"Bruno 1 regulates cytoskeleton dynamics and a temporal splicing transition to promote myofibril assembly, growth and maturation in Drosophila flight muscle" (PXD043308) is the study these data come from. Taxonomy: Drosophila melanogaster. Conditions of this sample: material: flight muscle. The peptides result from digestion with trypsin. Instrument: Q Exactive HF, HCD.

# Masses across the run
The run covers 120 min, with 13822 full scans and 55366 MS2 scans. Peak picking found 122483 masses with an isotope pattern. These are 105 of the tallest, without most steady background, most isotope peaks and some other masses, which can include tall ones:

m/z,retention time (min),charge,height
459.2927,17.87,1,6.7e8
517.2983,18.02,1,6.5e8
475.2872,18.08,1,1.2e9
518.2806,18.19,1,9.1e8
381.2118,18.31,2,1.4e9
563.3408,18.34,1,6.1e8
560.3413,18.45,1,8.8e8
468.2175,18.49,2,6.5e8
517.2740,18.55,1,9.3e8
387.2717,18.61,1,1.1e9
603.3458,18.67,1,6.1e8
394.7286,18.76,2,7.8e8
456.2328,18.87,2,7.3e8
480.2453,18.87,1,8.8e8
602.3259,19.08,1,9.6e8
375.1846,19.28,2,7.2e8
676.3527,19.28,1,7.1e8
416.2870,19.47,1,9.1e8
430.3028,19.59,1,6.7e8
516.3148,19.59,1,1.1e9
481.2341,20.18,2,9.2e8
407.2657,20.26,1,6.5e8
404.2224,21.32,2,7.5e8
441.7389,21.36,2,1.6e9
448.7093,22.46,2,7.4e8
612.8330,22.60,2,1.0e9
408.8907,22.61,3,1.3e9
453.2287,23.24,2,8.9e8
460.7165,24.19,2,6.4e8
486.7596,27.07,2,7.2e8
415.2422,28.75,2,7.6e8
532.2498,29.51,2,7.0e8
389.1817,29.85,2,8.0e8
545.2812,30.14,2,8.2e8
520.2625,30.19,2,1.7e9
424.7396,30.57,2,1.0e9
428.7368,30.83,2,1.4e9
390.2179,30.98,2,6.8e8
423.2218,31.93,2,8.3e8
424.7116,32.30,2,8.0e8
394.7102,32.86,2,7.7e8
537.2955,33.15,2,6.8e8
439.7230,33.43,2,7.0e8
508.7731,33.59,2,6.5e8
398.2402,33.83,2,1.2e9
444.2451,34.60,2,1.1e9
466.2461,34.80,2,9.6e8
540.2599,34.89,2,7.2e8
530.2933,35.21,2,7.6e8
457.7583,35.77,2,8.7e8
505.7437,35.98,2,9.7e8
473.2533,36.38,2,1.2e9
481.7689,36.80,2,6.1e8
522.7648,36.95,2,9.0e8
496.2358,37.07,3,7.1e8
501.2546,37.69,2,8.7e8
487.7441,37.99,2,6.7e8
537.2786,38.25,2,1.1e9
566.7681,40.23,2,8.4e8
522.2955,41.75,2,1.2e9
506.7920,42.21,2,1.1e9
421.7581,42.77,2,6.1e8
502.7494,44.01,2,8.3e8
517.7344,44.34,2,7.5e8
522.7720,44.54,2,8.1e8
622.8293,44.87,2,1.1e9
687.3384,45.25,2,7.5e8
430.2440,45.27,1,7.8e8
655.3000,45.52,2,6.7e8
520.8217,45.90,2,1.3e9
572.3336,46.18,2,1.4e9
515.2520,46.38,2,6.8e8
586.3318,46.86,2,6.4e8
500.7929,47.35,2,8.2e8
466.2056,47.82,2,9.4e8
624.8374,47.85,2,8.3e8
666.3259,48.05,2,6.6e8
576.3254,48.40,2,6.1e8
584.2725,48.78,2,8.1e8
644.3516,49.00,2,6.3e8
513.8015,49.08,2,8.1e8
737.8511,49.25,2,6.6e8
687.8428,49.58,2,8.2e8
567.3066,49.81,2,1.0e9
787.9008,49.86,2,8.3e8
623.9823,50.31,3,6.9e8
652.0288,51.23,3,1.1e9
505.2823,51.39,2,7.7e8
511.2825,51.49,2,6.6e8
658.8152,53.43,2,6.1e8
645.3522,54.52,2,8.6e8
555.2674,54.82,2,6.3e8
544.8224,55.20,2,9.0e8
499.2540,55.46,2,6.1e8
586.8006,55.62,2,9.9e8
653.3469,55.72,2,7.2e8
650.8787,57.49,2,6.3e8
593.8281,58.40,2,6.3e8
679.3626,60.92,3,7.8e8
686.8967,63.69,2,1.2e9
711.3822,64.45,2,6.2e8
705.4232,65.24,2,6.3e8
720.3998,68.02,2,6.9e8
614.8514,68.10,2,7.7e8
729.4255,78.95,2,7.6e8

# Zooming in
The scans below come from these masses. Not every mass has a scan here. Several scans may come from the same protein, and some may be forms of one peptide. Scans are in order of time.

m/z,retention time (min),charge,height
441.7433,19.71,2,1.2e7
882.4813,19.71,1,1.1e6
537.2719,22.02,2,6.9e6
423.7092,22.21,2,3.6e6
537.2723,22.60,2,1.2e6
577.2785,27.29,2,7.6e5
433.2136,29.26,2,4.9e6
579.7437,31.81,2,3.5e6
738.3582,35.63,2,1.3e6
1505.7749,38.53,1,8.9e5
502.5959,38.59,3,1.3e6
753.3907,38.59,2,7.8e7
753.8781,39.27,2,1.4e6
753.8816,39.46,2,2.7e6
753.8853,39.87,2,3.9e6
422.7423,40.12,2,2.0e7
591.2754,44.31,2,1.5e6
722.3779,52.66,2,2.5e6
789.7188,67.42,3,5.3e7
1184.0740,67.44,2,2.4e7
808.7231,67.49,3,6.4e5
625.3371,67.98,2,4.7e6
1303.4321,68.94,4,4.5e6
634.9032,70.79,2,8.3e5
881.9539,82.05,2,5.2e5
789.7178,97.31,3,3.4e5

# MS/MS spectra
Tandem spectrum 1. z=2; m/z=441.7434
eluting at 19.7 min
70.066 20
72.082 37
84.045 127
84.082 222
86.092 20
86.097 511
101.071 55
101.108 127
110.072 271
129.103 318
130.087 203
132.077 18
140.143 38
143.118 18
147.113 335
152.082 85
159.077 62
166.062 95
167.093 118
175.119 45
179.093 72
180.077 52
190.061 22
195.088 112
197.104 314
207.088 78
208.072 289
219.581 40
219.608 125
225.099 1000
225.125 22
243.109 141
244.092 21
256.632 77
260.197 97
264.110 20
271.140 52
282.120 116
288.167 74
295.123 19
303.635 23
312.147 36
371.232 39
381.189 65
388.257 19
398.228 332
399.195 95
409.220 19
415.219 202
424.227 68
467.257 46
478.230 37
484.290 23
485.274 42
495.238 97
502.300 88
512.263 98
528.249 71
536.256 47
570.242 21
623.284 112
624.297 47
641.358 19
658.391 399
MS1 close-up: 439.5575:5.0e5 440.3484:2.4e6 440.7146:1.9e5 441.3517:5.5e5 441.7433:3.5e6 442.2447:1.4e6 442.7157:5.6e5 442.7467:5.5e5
Fragment annotation: 147.11 [y_1 +K], 260.20 [y_2 +L], 388.26 [y_3 +Q], 502.30 [y_4 +N], 658.39 [y_6 +GV], 398.23 [y_7(2+) +H], 225.10 [b_2 +SH], 282.12 [b_3 +G], 381.19 [b_4 +V], 312.15 [b_6(2+) +NQ], 129.10 [y_1-H2O], 130.09 [y_1-NH3], 371.23 [y_3-NH3], 484.29 [y_4-H2O], 485.27 [y_4-NH3], 641.36 [y_6-NH3], 207.09 [b_2-H2O], 264.11 [b_3-H2O], 303.64 [b_6-NH3(2+)], 197.10 [a_2], 167.09 [int(HG-CO)], 195.09 [int(HG)], 243.11 [int(NQ)], 271.14 [int(GVN)], 72.08 [immonium V], 84.05 [immonium Q-NH3], 84.08 [immonium K-NH3], 86.10 [immonium L/I], 101.07 [immonium Q], 101.11 [immonium K], 110.07 [immonium H]
Top hit: SHGVNQLK
Confidence: 99%

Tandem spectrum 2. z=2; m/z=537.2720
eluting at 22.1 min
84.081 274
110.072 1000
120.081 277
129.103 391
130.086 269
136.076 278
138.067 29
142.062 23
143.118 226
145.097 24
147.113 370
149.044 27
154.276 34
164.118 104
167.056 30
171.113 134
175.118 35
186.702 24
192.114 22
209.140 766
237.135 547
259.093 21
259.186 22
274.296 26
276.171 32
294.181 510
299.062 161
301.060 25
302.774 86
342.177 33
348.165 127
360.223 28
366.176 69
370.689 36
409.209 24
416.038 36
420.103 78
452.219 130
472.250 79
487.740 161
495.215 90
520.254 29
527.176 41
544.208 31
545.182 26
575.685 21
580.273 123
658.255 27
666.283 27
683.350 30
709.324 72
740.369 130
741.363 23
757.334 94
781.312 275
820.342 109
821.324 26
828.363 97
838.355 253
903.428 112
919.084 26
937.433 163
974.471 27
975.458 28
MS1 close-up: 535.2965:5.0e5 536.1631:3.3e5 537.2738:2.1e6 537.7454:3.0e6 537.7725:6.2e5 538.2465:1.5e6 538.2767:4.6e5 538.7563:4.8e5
Fragment annotation: 147.11 [y_1 +K], 360.22 [y_3 +NV], 683.35 [y_5 +H[+57.0215]E], 342.18 [y_5(2+)], 740.37 [y_6 +G], 370.69 [y_6(2+)], 903.43 [y_7 +Y], 452.22 [y_7(2+)], 974.47 [y_8 +A], 487.74 [y_8(2+)], 171.11 [b_2 +VA], 828.36 [b_7], 129.10 [y_1-H2O], 130.09 [y_1-NH3], 143.12 [a_2], 84.08 [immonium K-NH3], 110.07 [immonium H], 136.08 [immonium Y]
Top hit: VAYGH[+57.0215]ENVK
Confidence: 55%
Could also be: VAYGHE[+57.0215]NVK, 20%
The fragments leave the site open.

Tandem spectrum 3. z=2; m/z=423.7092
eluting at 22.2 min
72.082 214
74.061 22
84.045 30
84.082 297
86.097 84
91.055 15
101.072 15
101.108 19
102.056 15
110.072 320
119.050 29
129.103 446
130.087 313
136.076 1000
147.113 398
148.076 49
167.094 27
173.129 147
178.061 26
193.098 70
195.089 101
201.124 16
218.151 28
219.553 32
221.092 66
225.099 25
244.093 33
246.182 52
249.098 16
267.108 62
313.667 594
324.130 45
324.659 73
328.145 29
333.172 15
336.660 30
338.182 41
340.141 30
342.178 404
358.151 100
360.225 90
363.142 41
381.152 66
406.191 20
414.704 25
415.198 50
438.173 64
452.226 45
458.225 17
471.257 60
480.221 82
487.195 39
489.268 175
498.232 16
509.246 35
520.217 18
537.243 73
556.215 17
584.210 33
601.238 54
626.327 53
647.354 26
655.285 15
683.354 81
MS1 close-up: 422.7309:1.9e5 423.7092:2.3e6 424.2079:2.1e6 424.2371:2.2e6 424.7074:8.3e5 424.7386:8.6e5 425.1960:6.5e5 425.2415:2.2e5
Fragment annotation: 147.11 [y_1 +K], 246.18 [y_2 +V], 360.23 [y_3 +N], 489.27 [y_4 +E], 626.33 [y_5 +H], 313.67 [y_5(2+)], 683.35 [y_6 +G], 342.18 [y_6(2+)], 221.09 [b_2 +YG], 358.15 [b_3 +H], 487.20 [b_4 +E], 601.24 [b_5 +N], 129.10 [y_1-H2O], 130.09 [y_1-NH3], 471.26 [y_4-H2O], 333.17 [y_6-H2O(2+)], 340.14 [b_3-H2O], 584.21 [b_5-NH3], 193.10 [a_2], 414.70 [precursor-H2O(2+)], 415.20 [precursor-NH3(2+)], 167.09 [int(GH-CO)], 195.09 [int(GH)], 244.09 [int(EN)], 249.10 [int(HE-H2O)], 267.11 [int(HE)], 324.13 [int(GHE)], 363.14 [int(HEN-H2O)], 381.15 [int(HEN)], 438.17 [int(GHEN)], 480.22 [int(HENV)], 72.08 [immonium V], 84.05 [immonium E-H2O], 84.08 [immonium K-NH3], 101.11 [immonium K], 102.06 [immonium E], 110.07 [immonium H], 136.08 [immonium Y]
Top hit: YGHENVK
Confidence: 99%

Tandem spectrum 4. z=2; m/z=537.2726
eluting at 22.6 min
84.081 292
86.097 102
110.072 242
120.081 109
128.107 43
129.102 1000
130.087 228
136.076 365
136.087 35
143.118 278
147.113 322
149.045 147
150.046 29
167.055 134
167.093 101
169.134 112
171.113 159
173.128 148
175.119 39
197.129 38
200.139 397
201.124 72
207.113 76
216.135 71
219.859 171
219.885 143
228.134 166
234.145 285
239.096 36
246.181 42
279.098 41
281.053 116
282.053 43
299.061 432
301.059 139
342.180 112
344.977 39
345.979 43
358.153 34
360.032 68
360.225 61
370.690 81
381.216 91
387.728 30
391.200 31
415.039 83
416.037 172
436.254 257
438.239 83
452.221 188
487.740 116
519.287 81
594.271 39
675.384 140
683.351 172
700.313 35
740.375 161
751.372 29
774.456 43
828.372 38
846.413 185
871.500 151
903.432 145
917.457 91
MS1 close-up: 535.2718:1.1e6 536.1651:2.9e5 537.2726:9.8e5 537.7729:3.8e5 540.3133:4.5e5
Fragment annotation: nothing assigned
Top hit: unidentified

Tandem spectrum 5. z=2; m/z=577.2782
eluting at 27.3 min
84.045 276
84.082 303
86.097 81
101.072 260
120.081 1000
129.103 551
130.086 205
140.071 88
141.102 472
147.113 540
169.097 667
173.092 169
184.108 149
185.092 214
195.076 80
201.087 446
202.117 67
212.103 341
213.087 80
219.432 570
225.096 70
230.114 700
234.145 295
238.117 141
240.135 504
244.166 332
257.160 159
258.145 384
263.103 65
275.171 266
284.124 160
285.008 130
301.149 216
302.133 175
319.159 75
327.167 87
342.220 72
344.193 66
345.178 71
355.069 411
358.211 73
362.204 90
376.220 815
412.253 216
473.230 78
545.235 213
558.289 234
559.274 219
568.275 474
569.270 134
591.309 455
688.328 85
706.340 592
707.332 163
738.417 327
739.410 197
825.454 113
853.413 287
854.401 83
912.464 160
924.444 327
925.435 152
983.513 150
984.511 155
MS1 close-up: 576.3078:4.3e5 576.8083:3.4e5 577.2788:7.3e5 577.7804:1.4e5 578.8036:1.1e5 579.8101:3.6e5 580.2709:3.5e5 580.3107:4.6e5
Fragment annotation: 147.11 [y_1 +K], 234.15 [y_2 +S], 362.20 [y_3 +Q], 591.31 [y_5 +TQ], 706.34 [y_6 +D], 853.41 [y_7 +F], 924.44 [y_8 +A], 230.11 [b_2 +QT], 301.15 [b_3 +A], 129.10 [y_1-H2O], 130.09 [y_1-NH3], 344.19 [y_3-H2O], 345.18 [y_3-NH3], 473.23 [y_4-NH3], 688.33 [y_6-H2O], 212.10 [b_2-H2O], 213.09 [b_2-NH3], 284.12 [b_3-NH3], 545.24 [b_5-H2O], 101.07 [a_1], 202.12 [a_2], 568.28 [precursor-H2O(2+)], 84.05 [immonium Q-NH3], 84.08 [immonium K-NH3], 120.08 [immonium F]
Top hit: QTAFDTQQSK
Confidence: 99%

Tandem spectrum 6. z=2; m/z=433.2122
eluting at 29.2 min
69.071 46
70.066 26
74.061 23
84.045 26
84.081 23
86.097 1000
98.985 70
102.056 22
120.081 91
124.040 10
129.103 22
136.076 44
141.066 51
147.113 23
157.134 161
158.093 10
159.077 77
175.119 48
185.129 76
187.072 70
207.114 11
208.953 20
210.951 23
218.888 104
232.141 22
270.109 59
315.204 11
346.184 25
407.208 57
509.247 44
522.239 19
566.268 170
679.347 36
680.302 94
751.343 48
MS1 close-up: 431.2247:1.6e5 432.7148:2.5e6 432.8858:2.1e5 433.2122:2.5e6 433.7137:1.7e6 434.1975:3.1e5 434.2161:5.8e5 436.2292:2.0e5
Fragment annotation: 175.12 [y_1 +R], 232.14 [y_2 +G], 346.18 [y_3 +N], 509.25 [y_4 +Y], 566.27 [y_5 +G], 679.35 [y_6 +I], 187.07 [b_2 +GE], 158.09 [y_1-NH3], 159.08 [a_2], 84.05 [immonium E-H2O], 86.10 [immonium L/I], 102.06 [immonium E], 136.08 [immonium Y]
Top hit: GEIGYNGR
Confidence: 99%

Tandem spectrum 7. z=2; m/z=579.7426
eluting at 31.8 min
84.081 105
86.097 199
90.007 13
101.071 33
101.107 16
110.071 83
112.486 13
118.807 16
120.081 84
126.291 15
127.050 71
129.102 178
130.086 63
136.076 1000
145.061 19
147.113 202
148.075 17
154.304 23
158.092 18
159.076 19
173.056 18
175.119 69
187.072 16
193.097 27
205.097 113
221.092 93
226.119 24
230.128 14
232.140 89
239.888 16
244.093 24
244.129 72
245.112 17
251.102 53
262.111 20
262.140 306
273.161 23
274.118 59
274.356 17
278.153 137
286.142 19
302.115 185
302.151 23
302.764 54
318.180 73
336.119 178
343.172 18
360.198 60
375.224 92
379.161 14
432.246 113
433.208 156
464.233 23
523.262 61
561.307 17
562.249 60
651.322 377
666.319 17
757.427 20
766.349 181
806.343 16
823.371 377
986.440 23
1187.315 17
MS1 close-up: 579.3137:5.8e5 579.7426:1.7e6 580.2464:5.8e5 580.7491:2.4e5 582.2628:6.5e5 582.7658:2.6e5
Fragment annotation: 175.12 [y_1 +R], 232.14 [y_2 +G], 360.20 [y_3 +Q], 523.26 [y_4 +Y], 651.32 [y_6 +AG], 766.35 [y_7 +D], 823.37 [y_8 +G], 986.44 [y_9 +Y], 173.06 [b_2 +GD], 336.12 [b_3 +Y], 158.09 [y_1-NH3], 343.17 [y_3-NH3], 806.34 [y_8-NH3], 145.06 [a_2], 159.08 [int(DA-CO)], 187.07 [int(DA)], 193.10 [int(YG-CO)], 221.09 [int(YG)], 244.09 [int(GDA)], 101.07 [immonium Q], 136.08 [immonium Y]
Top hit: GDYGDAGYQGR
Confidence: 99%

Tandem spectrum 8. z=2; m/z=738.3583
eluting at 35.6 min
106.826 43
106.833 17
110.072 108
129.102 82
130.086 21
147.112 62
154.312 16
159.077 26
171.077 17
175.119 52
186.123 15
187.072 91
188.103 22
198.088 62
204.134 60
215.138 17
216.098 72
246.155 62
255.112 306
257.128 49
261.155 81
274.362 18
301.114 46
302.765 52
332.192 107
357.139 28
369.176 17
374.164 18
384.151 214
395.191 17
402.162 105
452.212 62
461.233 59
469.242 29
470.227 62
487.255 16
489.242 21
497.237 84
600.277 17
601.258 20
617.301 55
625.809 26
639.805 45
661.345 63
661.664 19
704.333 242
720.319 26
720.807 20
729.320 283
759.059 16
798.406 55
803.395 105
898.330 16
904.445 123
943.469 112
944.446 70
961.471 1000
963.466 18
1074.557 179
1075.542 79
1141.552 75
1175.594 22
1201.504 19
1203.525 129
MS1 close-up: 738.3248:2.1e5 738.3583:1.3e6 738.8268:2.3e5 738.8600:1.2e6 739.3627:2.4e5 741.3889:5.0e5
Fragment annotation: 175.12 [y_1 +R], 246.16 [y_2 +A], 489.24 [y_4 +NE], 617.30 [y_5 +Q], 704.33 [y_6 +S], 803.40 [y_7 +V], 904.45 [y_8 +T], 961.47 [y_9 +G], 1074.56 [y_10 +I], 1175.59 [y_11 +T], 187.07 [b_2 +GE], 301.11 [b_3 +N], 402.16 [b_4 +T], 600.28 [y_5-NH3], 944.45 [y_9-NH3], 384.15 [b_4-H2O], 497.24 [b_5-H2O], 159.08 [a_2], 188.10 [int(NT-CO)], 198.09 [int(NT-H2O)], 215.14 [int(TI)], 216.10 [int(NT)]
Top hit: GENTIGTVSQNEAR
Confidence: 99%

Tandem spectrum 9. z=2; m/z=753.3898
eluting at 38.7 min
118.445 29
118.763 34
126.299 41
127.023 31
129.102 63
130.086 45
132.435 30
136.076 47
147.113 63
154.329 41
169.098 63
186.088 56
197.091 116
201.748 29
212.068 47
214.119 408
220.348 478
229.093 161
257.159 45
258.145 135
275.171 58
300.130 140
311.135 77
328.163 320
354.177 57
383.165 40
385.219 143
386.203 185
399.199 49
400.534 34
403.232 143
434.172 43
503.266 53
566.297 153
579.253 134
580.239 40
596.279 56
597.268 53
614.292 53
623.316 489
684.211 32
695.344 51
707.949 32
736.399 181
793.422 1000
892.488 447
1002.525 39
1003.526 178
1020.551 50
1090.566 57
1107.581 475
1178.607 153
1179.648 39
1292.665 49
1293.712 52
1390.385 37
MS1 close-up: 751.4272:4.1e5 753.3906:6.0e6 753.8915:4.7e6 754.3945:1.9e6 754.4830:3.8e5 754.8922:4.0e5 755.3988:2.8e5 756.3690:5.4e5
Fragment annotation: 147.11 [y_1 +K], 275.17 [y_2 +Q], 403.23 [y_3 +Q], 566.30 [y_4 +Y], 623.32 [y_5 +G], 736.40 [y_6 +L], 793.42 [y_7 +G], 892.49 [y_8 +V], 1020.55 [y_9 +Q], 1107.58 [y_10 +S], 1178.61 [y_11 +A], 1292.67 [y_12 +N], 214.12 [b_2 +VN], 328.16 [b_3 +N], 399.20 [b_4 +A], 614.29 [b_6 +SQ], 129.10 [y_1-H2O], 130.09 [y_1-NH3], 257.16 [y_2-H2O], 258.15 [y_2-NH3], 385.22 [y_3-H2O], 386.20 [y_3-NH3], 1003.53 [y_9-NH3], 1090.57 [y_10-NH3], 197.09 [b_2-NH3], 311.14 [b_3-NH3], 596.28 [b_6-H2O], 597.27 [b_6-NH3], 695.34 [b_7-H2O], 186.09 [int(NA)], 229.09 [int(NN)], 300.13 [int(NNA)], 136.08 [immonium Y]
Top hit: VNNASQVGLGYQQK
Confidence: 99%

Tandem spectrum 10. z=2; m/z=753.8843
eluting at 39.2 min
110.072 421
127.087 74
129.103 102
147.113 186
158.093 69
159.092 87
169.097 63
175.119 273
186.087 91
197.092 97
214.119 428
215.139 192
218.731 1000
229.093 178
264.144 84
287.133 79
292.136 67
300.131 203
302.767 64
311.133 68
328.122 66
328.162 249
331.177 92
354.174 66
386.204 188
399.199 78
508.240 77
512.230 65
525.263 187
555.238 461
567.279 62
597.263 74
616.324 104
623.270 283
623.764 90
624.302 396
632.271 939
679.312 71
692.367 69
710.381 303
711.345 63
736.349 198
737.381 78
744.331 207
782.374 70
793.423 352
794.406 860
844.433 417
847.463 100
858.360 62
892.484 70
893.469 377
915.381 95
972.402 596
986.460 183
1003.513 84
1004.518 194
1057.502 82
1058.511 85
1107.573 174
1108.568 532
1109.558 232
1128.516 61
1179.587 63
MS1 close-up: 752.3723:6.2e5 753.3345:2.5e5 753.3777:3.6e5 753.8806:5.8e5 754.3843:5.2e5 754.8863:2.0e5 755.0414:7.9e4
Compared with scan 9, the neutral mass is about 0.99 Da heavier. The peaks in common include scan 9's b_2, b_3, b_4 and y_1. Moved by the same mass: that scan's y_4 to 567.28, y_5 to 624.30, y_6 to 737.38, y_7 to 794.41, y_8 to 893.47.
Fragment annotation: 147.11 [y_1 +K], 567.28 [y_4 +YQQ[+0.9840]], 624.30 [y_5 +G], 737.38 [y_6 +L], 794.41 [y_7 +G], 893.47 [y_8 +V], 1108.57 [y_10 +SQ], 1179.59 [y_11 +A], 214.12 [b_2 +VN], 328.16 [b_3 +N], 399.20 [b_4 +A], 129.10 [y_1-H2O], 386.20 [y_3-H2O], 1004.52 [y_9-NH3], 197.09 [b_2-NH3], 311.13 [b_3-NH3], 597.26 [b_6-NH3], 287.13 [int(ASQ)], 300.13 [int(NNA)]
Top hit: VNNASQVGLGYQQ[+0.9840]K
Confidence: 60%
Could also be: VNNASQVGLGYQ[+0.9840]QK, 40%
The fragments leave the site open.

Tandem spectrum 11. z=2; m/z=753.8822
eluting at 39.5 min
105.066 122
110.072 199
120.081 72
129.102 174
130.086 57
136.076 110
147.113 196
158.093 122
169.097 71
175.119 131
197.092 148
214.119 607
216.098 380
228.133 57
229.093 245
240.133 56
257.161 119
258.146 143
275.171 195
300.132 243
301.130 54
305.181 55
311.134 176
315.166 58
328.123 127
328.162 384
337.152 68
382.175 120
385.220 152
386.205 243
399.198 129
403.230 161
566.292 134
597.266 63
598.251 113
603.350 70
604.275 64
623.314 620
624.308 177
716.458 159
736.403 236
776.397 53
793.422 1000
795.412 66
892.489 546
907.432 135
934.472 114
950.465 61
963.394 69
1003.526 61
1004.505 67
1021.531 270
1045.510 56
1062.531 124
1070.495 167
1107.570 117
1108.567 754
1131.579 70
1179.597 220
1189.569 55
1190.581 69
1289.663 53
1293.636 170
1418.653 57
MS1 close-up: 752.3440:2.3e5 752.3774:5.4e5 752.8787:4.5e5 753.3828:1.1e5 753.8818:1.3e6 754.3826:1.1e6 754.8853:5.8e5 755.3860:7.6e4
Relative to scan 9, this peptide measures about 0.98 Da heavier. Shared peaks include scan 9's y_1, y_2, y_3, y_4, y_5, y_6, y_7 and y_8. Shifted by that mass: scan 9's y_9 to 1021.53, y_10 to 1108.57, y_11 to 1179.60, y_12 to 1293.64.
Fragment annotation: 147.11 [y_1 +K], 275.17 [y_2 +Q], 403.23 [y_3 +Q], 566.29 [y_4 +Y], 623.31 [y_5 +G], 736.40 [y_6 +L], 793.42 [y_7 +G], 892.49 [y_8 +V], 1021.53 [y_9 +Q[+0.9840]], 1108.57 [y_10 +S], 1179.60 [y_11 +A], 1293.64 [y_12 +N], 214.12 [b_2 +VN], 328.16 [b_3 +N], 399.20 [b_4 +A], 129.10 [y_1-H2O], 130.09 [y_1-NH3], 257.16 [y_2-H2O], 258.15 [y_2-NH3], 385.22 [y_3-H2O], 386.21 [y_3-NH3], 776.40 [y_7-NH3], 1004.51 [y_9-NH3], 197.09 [b_2-NH3], 311.13 [b_3-NH3], 382.18 [b_4-NH3], 597.27 [b_6-H2O], 598.25 [b_6-NH3], 228.13 [int(GLG)], 229.09 [int(NN)], 300.13 [int(NNA)], 136.08 [immonium Y]
Top hit: VNNASQ[+0.9840]VGLGYQQK
Confidence: 99%

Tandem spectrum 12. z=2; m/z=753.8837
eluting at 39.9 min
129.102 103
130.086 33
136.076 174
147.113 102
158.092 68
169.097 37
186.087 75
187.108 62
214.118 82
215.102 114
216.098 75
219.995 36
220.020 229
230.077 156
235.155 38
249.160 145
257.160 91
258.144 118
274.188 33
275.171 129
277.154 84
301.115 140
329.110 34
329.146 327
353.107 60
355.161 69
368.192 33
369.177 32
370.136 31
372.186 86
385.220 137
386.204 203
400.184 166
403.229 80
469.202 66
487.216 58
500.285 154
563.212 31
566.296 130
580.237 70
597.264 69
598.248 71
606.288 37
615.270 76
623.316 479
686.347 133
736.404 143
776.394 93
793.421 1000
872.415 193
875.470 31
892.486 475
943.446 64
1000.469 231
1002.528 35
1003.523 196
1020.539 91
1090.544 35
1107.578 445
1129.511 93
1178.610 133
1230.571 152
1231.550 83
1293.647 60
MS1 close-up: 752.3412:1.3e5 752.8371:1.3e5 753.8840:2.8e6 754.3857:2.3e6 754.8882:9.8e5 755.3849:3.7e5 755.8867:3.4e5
The same precursor as scan 11 and at about the same time. A modification may sit on another residue here, which would move the fragments between the two sites. Recurring here: scan 11's y_2, y_3, y_4, y_5, y_6, y_7, y_8 and y_12.
Fragment annotation: 147.11 [y_1 +K], 275.17 [y_2 +Q], 403.23 [y_3 +Q], 566.30 [y_4 +Y], 623.32 [y_5 +G], 736.40 [y_6 +L], 793.42 [y_7 +G], 892.49 [y_8 +V], 1020.54 [y_9 +Q], 1107.58 [y_10 +S], 1178.61 [y_11 +A], 1293.65 [y_12 +N[+0.9840]], 214.12 [b_2 +VN], 329.15 [b_3 +N[+0.9840]], 400.18 [b_4 +A], 487.22 [b_5 +S], 615.27 [b_6 +Q], 129.10 [y_1-H2O], 130.09 [y_1-NH3], 257.16 [y_2-H2O], 258.14 [y_2-NH3], 385.22 [y_3-H2O], 386.20 [y_3-NH3], 606.29 [y_5-NH3], 776.39 [y_7-NH3], 875.47 [y_8-NH3], 1003.52 [y_9-NH3], 1090.54 [y_10-NH3], 469.20 [b_5-H2O], 597.26 [b_6-H2O], 598.25 [b_6-NH3], 372.19 [a_4], 216.10 [int(SQ)], 230.08 [int(NN[+0.9840])], 301.12 [int(NN[+0.9840]A)], 136.08 [immonium Y]
Top hit: VNN[+0.9840]ASQVGLGYQQK
Confidence: 75%
Could also be: VN[+0.9840]NASQVGLGYQQK, 20%
The fragments leave the site open.

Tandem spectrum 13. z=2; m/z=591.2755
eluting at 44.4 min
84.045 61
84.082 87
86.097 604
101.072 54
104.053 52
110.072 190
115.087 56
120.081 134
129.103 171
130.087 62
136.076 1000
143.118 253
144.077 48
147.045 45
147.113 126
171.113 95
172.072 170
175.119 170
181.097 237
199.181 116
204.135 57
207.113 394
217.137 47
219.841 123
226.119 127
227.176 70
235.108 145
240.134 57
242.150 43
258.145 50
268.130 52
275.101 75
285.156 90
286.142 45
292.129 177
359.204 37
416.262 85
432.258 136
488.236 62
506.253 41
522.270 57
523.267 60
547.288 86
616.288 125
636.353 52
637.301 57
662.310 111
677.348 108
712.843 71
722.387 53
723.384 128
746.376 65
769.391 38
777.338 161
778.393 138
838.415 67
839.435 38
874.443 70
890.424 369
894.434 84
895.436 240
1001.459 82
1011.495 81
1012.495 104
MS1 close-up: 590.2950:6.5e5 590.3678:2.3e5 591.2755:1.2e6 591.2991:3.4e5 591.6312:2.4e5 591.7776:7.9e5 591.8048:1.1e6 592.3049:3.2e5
Fragment annotation: 175.12 [y_1 +R], 432.26 [y_4 +ASV], 547.29 [y_5 +D], 662.31 [y_6 +D], 777.34 [y_7 +D], 890.42 [y_8 +L], 292.13 [b_2 +YQ], 1001.46 [y_9-NH3], 275.10 [b_2-NH3], 240.13 [int(ASV-H2O)], 258.15 [int(ASV)], 84.05 [immonium Q-NH3], 86.10 [immonium L/I], 101.07 [immonium Q], 136.08 [immonium Y]
Top hit: YQLDDDASVR
Confidence: 99%

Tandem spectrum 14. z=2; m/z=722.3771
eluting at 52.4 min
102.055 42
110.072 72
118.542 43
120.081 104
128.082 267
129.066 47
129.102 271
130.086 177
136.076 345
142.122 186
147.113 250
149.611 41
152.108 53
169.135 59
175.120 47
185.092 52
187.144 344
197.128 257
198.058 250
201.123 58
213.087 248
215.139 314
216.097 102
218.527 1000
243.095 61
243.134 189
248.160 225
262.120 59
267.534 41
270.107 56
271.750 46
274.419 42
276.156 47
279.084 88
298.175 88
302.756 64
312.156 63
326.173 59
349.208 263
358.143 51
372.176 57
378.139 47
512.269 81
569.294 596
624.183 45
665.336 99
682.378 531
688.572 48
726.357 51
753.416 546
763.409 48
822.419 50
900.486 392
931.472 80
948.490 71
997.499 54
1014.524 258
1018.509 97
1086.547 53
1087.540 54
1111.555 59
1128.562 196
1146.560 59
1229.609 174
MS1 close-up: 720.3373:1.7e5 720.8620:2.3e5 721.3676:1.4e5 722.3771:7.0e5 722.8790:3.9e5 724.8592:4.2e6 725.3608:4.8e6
Fragment annotation: 147.11 [y_1 +K], 248.16 [y_2 +T], 349.21 [y_3 +T], 512.27 [y_4 +Y], 569.29 [y_5 +G], 682.38 [y_6 +L], 753.42 [y_7 +A], 900.49 [y_8 +F], 1014.52 [y_9 +N], 1128.56 [y_10 +N], 1229.61 [y_11 +T], 215.14 [b_2 +LT], 129.10 [y_1-H2O], 130.09 [y_1-NH3], 997.50 [y_9-NH3], 1111.56 [y_10-NH3], 197.13 [b_2-H2O], 298.18 [b_3-H2O], 187.14 [a_2], 216.10 [int(TN)], 262.12 [int(NF)], 120.08 [immonium F], 136.08 [immonium Y]
Top hit: LTTNNFALGYTTK
Confidence: 99%

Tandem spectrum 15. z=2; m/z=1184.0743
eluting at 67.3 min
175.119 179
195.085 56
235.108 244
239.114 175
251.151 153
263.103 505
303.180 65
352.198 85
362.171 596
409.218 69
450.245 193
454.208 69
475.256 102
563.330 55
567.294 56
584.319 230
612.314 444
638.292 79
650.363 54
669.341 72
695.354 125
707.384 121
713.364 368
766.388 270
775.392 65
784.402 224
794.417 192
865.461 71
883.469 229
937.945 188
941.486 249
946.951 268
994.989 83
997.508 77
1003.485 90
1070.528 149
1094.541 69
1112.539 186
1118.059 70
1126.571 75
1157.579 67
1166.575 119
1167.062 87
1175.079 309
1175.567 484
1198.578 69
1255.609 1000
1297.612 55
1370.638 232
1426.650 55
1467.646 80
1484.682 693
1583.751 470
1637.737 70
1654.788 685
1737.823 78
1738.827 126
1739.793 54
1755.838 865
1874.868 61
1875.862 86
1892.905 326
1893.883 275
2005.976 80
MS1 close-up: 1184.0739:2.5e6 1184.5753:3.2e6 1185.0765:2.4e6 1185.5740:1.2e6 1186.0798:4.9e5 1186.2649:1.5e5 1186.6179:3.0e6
Fragment annotation: 175.12 [y_1 +R], 303.18 [y_2 +Q], 450.25 [y_3 +F], 563.33 [y_4 +I], 650.36 [y_5 +S], 707.38 [y_6 +G], 794.42 [y_7 +S], 941.49 [y_8 +F], 1070.53 [y_9 +E], 1198.58 [y_10 +Q], 1255.61 [y_11 +G], 1370.64 [y_12 +D], 1484.68 [y_13 +N], 1583.75 [y_14 +V], 1654.79 [y_15 +A], 1755.84 [y_16 +T], 1892.91 [y_17 +H], 946.95 [y_17(2+)], 2005.98 [y_18 +L], 1003.49 [y_18(2+)], 1126.57 [y_20(2+) +FV], 263.10 [b_2 +DF], 362.17 [b_3 +V], 475.26 [b_4 +L], 612.31 [b_5 +H], 713.36 [b_6 +T], 784.40 [b_7 +A], 883.47 [b_8 +V], 997.51 [b_9 +N], 1112.54 [b_10 +D], 1297.61 [b_12 +GQ], 1426.65 [b_13 +E], 1467.65 [y_13-NH3], 1737.82 [y_16-H2O], 1874.87 [y_17-H2O], 1875.86 [y_17-NH3], 937.95 [y_17-H2O(2+)], 994.99 [y_18-NH3(2+)], 1118.06 [y_20-NH3(2+)], 695.35 [b_6-H2O], 766.39 [b_7-H2O], 865.46 [b_8-H2O], 1094.54 [b_10-H2O], 235.11 [a_2], 584.32 [a_5], 1175.08 [precursor-H2O(2+)], 1175.57 [precursor-NH3(2+)], 239.11 [int(HT)], 251.15 [int(LH)], 352.20 [int(LHT)], 409.22 [int(HTAV)], 1738.83 [y_16-H2O M+1]
Top hit: DFVLHTAVNDGQEFSGSIFQR
Confidence: 99%

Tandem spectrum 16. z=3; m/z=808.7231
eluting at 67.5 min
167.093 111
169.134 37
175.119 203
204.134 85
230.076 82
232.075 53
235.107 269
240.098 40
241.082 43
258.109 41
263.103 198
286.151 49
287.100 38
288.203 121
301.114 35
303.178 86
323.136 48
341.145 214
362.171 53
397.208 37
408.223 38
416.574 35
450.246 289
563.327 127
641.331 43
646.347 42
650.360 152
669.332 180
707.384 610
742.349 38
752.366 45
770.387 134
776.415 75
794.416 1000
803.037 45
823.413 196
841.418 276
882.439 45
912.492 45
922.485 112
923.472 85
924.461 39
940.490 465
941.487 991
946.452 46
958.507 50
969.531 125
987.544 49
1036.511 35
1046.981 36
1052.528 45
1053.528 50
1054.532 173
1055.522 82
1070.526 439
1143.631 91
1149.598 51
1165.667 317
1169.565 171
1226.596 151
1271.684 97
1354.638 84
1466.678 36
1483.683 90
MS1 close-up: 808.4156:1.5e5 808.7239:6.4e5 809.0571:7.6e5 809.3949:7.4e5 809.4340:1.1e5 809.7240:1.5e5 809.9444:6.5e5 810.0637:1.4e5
Against scan 15, this peptide measures about 57.01 Da heavier. Recurring here: that scan's y_2, y_3, y_4, y_5, y_6, y_7, y_8 and y_9. Shifted by that mass: that scan's b_5 to 669.33, b_6 to 770.39, b_7 to 841.42, b_8 to 940.49, b_9 to 1054.53.
Fragment annotation: 175.12 [y_1 +R], 303.18 [y_2 +Q], 450.25 [y_3 +F], 563.33 [y_4 +I], 650.36 [y_5 +S], 707.38 [y_6 +G], 794.42 [y_7 +S], 941.49 [y_8 +F], 1070.53 [y_9 +E], 263.10 [b_2 +DF], 362.17 [b_3 +V], 669.33 [b_5 +LH[+57.0215]], 770.39 [b_6 +T], 841.42 [b_7 +A], 940.49 [b_8 +V], 1054.53 [b_9 +N], 1169.57 [b_10 +D], 1226.60 [b_11 +G], 1354.64 [b_12 +Q], 1483.68 [b_13 +E], 742.35 [b_13(2+)], 286.15 [y_2-NH3], 776.42 [y_7-H2O], 923.47 [y_8-H2O], 924.46 [y_8-NH3], 1052.53 [y_9-H2O], 752.37 [b_6-H2O], 823.41 [b_7-H2O], 922.49 [b_8-H2O], 1036.51 [b_9-H2O], 235.11 [a_2], 912.49 [a_8], 230.08 [int(ND)], 240.10 [int(QE-H2O)], 258.11 [int(QE)], 287.10 [int(NDG)], 301.11 [int(DGQ)], 1053.53 [y_9-H2O M+1]
Top hit: DFVLH[+57.0215]TAVNDGQEFSGSIFQR
Confidence: 75%

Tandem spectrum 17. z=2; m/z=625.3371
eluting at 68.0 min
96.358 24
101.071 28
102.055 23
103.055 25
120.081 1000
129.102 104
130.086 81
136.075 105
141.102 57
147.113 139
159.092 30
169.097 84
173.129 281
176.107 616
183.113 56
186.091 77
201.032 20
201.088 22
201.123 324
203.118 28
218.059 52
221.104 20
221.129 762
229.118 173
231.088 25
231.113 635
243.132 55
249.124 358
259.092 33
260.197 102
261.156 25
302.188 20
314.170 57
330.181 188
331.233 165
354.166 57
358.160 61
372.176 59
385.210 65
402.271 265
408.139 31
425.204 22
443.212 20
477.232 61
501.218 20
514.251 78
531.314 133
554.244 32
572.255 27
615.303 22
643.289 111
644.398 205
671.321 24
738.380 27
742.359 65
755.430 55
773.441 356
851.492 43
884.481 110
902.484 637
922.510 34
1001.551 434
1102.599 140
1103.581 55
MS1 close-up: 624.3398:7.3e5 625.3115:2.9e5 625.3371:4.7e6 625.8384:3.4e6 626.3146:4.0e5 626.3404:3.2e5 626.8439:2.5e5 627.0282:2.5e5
Fragment annotation: 147.11 [y_1 +K], 260.20 [y_2 +L], 331.23 [y_3 +A], 402.27 [y_4 +A], 531.31 [y_5 +E], 644.40 [y_6 +L], 773.44 [y_7 +E], 902.48 [y_8 +E], 1001.55 [y_9 +V], 1102.60 [y_10 +T], 249.12 [b_2 +FT], 477.23 [b_4 +VE], 129.10 [y_1-H2O], 130.09 [y_1-NH3], 755.43 [y_7-H2O], 231.11 [b_2-H2O], 330.18 [b_3-H2O], 221.13 [a_2], 173.13 [int(TV-CO)], 183.11 [int(TV-H2O)], 201.09 [int(EA)], 201.12 [int(TV)], 229.12 [int(VE)], 243.13 [int(EL)], 259.09 [int(EE)], 314.17 [int(LEA)], 354.17 [int(EEL-H2O)], 358.16 [int(VEE)], 372.18 [int(EEL)], 385.21 [int(LEAA)], 443.21 [int(ELEA)], 501.22 [int(EELE)], 102.06 [immonium E], 120.08 [immonium F]
Top hit: FTVEELEAALK
Confidence: 99%

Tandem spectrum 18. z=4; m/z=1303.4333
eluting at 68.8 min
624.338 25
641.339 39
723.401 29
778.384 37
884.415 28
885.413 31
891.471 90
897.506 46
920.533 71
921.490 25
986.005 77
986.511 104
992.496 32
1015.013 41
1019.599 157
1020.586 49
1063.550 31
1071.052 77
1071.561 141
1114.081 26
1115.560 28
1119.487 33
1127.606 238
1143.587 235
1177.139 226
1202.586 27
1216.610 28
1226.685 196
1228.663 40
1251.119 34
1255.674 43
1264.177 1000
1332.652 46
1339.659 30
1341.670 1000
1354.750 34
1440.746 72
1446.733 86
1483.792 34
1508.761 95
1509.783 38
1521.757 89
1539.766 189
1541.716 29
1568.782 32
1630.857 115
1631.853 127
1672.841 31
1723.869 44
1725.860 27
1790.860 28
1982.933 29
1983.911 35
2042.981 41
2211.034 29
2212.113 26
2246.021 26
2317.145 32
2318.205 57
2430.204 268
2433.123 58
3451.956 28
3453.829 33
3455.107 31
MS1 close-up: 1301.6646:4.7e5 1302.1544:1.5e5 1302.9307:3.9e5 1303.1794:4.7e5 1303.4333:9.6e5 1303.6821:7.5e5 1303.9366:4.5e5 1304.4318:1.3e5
Fragment annotation: nothing assigned
Top hit: not identified

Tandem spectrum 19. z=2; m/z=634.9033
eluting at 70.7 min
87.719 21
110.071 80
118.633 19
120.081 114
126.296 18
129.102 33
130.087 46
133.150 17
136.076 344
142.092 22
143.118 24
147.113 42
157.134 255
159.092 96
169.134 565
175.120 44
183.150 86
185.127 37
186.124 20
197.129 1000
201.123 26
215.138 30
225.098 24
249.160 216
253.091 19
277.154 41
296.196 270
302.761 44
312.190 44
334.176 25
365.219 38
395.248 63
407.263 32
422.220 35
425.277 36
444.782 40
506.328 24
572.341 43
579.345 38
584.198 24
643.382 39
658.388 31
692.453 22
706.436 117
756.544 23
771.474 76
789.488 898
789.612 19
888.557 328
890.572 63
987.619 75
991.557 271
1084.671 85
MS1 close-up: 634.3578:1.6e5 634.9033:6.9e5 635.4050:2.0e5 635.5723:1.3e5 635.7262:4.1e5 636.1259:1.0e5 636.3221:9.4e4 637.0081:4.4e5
Fragment annotation: 147.11 [y_1 +K], 365.22 [y_3 +FA], 579.35 [y_5 +TL], 789.49 [y_7 +PI], 395.25 [y_7(2+)], 888.56 [y_8 +V], 444.78 [y_8(2+)], 987.62 [y_9 +V], 1084.67 [y_10 +P], 185.13 [b_2 +AI], 129.10 [y_1-H2O], 130.09 [y_1-NH3], 201.12 [y_2-NH3], 771.47 [y_7-H2O], 157.13 [a_2], 296.20 [int(PVV)], 312.19 [int(PIT)], 425.28 [int(PITL)], 572.34 [int(PITLF)], 643.38 [int(PITLFA)], 120.08 [immonium F]
Top hit: AIPVVPITLFAK
Confidence: 99%

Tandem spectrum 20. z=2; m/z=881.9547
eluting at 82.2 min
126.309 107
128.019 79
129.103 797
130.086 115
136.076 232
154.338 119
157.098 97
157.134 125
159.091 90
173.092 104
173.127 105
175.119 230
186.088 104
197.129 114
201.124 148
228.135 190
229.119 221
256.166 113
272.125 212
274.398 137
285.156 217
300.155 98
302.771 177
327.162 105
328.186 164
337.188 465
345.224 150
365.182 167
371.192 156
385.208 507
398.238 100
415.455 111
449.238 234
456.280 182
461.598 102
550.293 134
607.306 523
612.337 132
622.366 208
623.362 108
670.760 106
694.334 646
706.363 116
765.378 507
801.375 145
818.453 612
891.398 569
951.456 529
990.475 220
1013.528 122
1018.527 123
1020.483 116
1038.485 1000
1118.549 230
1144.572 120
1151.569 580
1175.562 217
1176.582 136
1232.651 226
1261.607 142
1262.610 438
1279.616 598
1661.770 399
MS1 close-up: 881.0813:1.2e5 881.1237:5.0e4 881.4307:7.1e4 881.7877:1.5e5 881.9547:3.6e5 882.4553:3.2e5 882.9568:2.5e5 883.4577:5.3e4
Fragment annotation: 449.24 [y_4], 607.31 [y_6 +GT], 694.33 [y_7 +S], 765.38 [y_8 +A], 951.46 [y_9 +W], 1038.49 [y_10 +S], 1151.57 [y_11 +L], 1279.62 [y_12 +Q], 229.12 [b_2 +LD], 328.19 [b_3 +V], 385.21 [b_4 +G], 612.34 [b_6 +VQ], 129.10 [y_1-H2O], 130.09 [y_1-NH3], 1020.48 [y_10-H2O], 1261.61 [y_12-H2O], 1262.61 [y_12-NH3], 201.12 [a_2], 157.10 [int(VG)], 228.14 [int(VQ)], 256.17 [int(VGV)], 272.13 [int(DVG)], 285.16 [int(GVQ)], 371.19 [int(DVGV)], 398.24 [int(GVQL)], 159.09 [immonium W]
Top hit: LDVGVQLSWASGTSNTK
Confidence: 99%

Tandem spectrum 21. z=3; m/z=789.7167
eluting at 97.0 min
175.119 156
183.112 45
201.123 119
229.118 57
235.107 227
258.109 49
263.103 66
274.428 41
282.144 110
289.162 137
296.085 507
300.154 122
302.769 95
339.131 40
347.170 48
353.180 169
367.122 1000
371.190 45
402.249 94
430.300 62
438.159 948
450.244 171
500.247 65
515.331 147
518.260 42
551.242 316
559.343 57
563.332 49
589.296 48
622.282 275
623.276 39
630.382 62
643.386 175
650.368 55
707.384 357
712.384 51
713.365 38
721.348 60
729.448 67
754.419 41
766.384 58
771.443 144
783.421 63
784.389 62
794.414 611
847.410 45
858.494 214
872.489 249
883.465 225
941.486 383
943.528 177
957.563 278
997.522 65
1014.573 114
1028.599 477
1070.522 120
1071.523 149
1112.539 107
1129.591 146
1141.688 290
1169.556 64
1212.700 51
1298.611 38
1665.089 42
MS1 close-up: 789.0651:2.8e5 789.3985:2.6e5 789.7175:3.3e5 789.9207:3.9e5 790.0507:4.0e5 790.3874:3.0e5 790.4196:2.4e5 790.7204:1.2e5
The same neutral mass as scan 15, in a different charge state, but 30 min later. Recurring here: that scan's y_1, y_3, y_4, y_5, y_6, y_7, y_8 and y_9.
Fragment annotation: 175.12 [y_1 +R], 450.24 [y_3 +FQ], 563.33 [y_4 +I], 650.37 [y_5 +S], 707.38 [y_6 +G], 794.41 [y_7 +S], 941.49 [y_8 +F], 1070.52 [y_9 +E], 263.10 [b_2 +DF], 713.37 [b_6], 784.39 [b_7 +A], 883.47 [b_8 +V], 997.52 [b_9 +N], 1112.54 [b_10 +D], 1169.56 [b_11 +G], 766.38 [b_7-H2O], 235.11 [a_2], 1071.52 [y_9 M+1]
Top hit: DFVLHTAVNDGQEFSGSIFQR
Confidence: 99%

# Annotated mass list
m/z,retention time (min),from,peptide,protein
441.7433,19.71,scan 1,SHGVNQLK,RpL15
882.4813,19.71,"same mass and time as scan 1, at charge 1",SHGVNQLK,RpL15
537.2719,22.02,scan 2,VAYGH[+57.0215]ENVK (uncertain),"porin, if the peptide is right"
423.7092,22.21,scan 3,YGHENVK,porin
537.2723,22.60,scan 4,unknown,-
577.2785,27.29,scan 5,QTAFDTQQSK,porin
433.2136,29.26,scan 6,GEIGYNGR,vkg
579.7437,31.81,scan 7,GDYGDAGYQGR,vkg
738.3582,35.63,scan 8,GENTIGTVSQNEAR,LUBEL
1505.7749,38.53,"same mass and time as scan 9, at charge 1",VNNASQVGLGYQQK,porin
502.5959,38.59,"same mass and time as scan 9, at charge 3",VNNASQVGLGYQQK,porin
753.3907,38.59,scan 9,VNNASQVGLGYQQK,porin
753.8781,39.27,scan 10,VNNASQVGLGYQQ[+0.9840]K (site uncertain),porin
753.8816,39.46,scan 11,VNNASQ[+0.9840]VGLGYQQK,porin
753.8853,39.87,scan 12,VNN[+0.9840]ASQVGLGYQQK (site uncertain),porin
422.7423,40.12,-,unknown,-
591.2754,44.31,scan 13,YQLDDDASVR,porin
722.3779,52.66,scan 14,LTTNNFALGYTTK,porin
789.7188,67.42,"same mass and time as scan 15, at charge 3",DFVLHTAVNDGQEFSGSIFQR,porin
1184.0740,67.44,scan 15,DFVLHTAVNDGQEFSGSIFQR,porin
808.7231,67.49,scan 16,DFVLH[+57.0215]TAVNDGQEFSGSIFQR (uncertain),"porin, if the peptide is right"
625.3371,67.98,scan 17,FTVEELEAALK,LUBEL
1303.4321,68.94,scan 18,unknown,-
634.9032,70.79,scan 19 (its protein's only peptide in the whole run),AIPVVPITLFAK,a variant or close relative of Urod (rests on one peptide)
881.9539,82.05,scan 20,LDVGVQLSWASGTSNTK,porin
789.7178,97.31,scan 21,DFVLHTAVNDGQEFSGSIFQR,porin

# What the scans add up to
- Scans 3, 5, 9, 10, 11, 12, 13, 14, 15, 20 and 21: 7 peptides of Voltage-dependent anion-selective channel (porin, Q94920). These scans cover residues 117-123, 153-196, 201-217, 224-233 and 236-249 of its 282 residues. Scans 2 and 16 may belong here too.
- Scans 6 and 7: 2 peptides of Viking, isoform A (vkg, Q9VMV5). These scans cover residues 650-660 and 954-961 of its 1940 residues.
- Scans 8 and 17: 2 peptides of E3 ubiquitin-protein ligase lubel (LUBEL, Q8IPJ3). These scans cover residues 1054-1064 and 1099-1112 of its 2892 residues.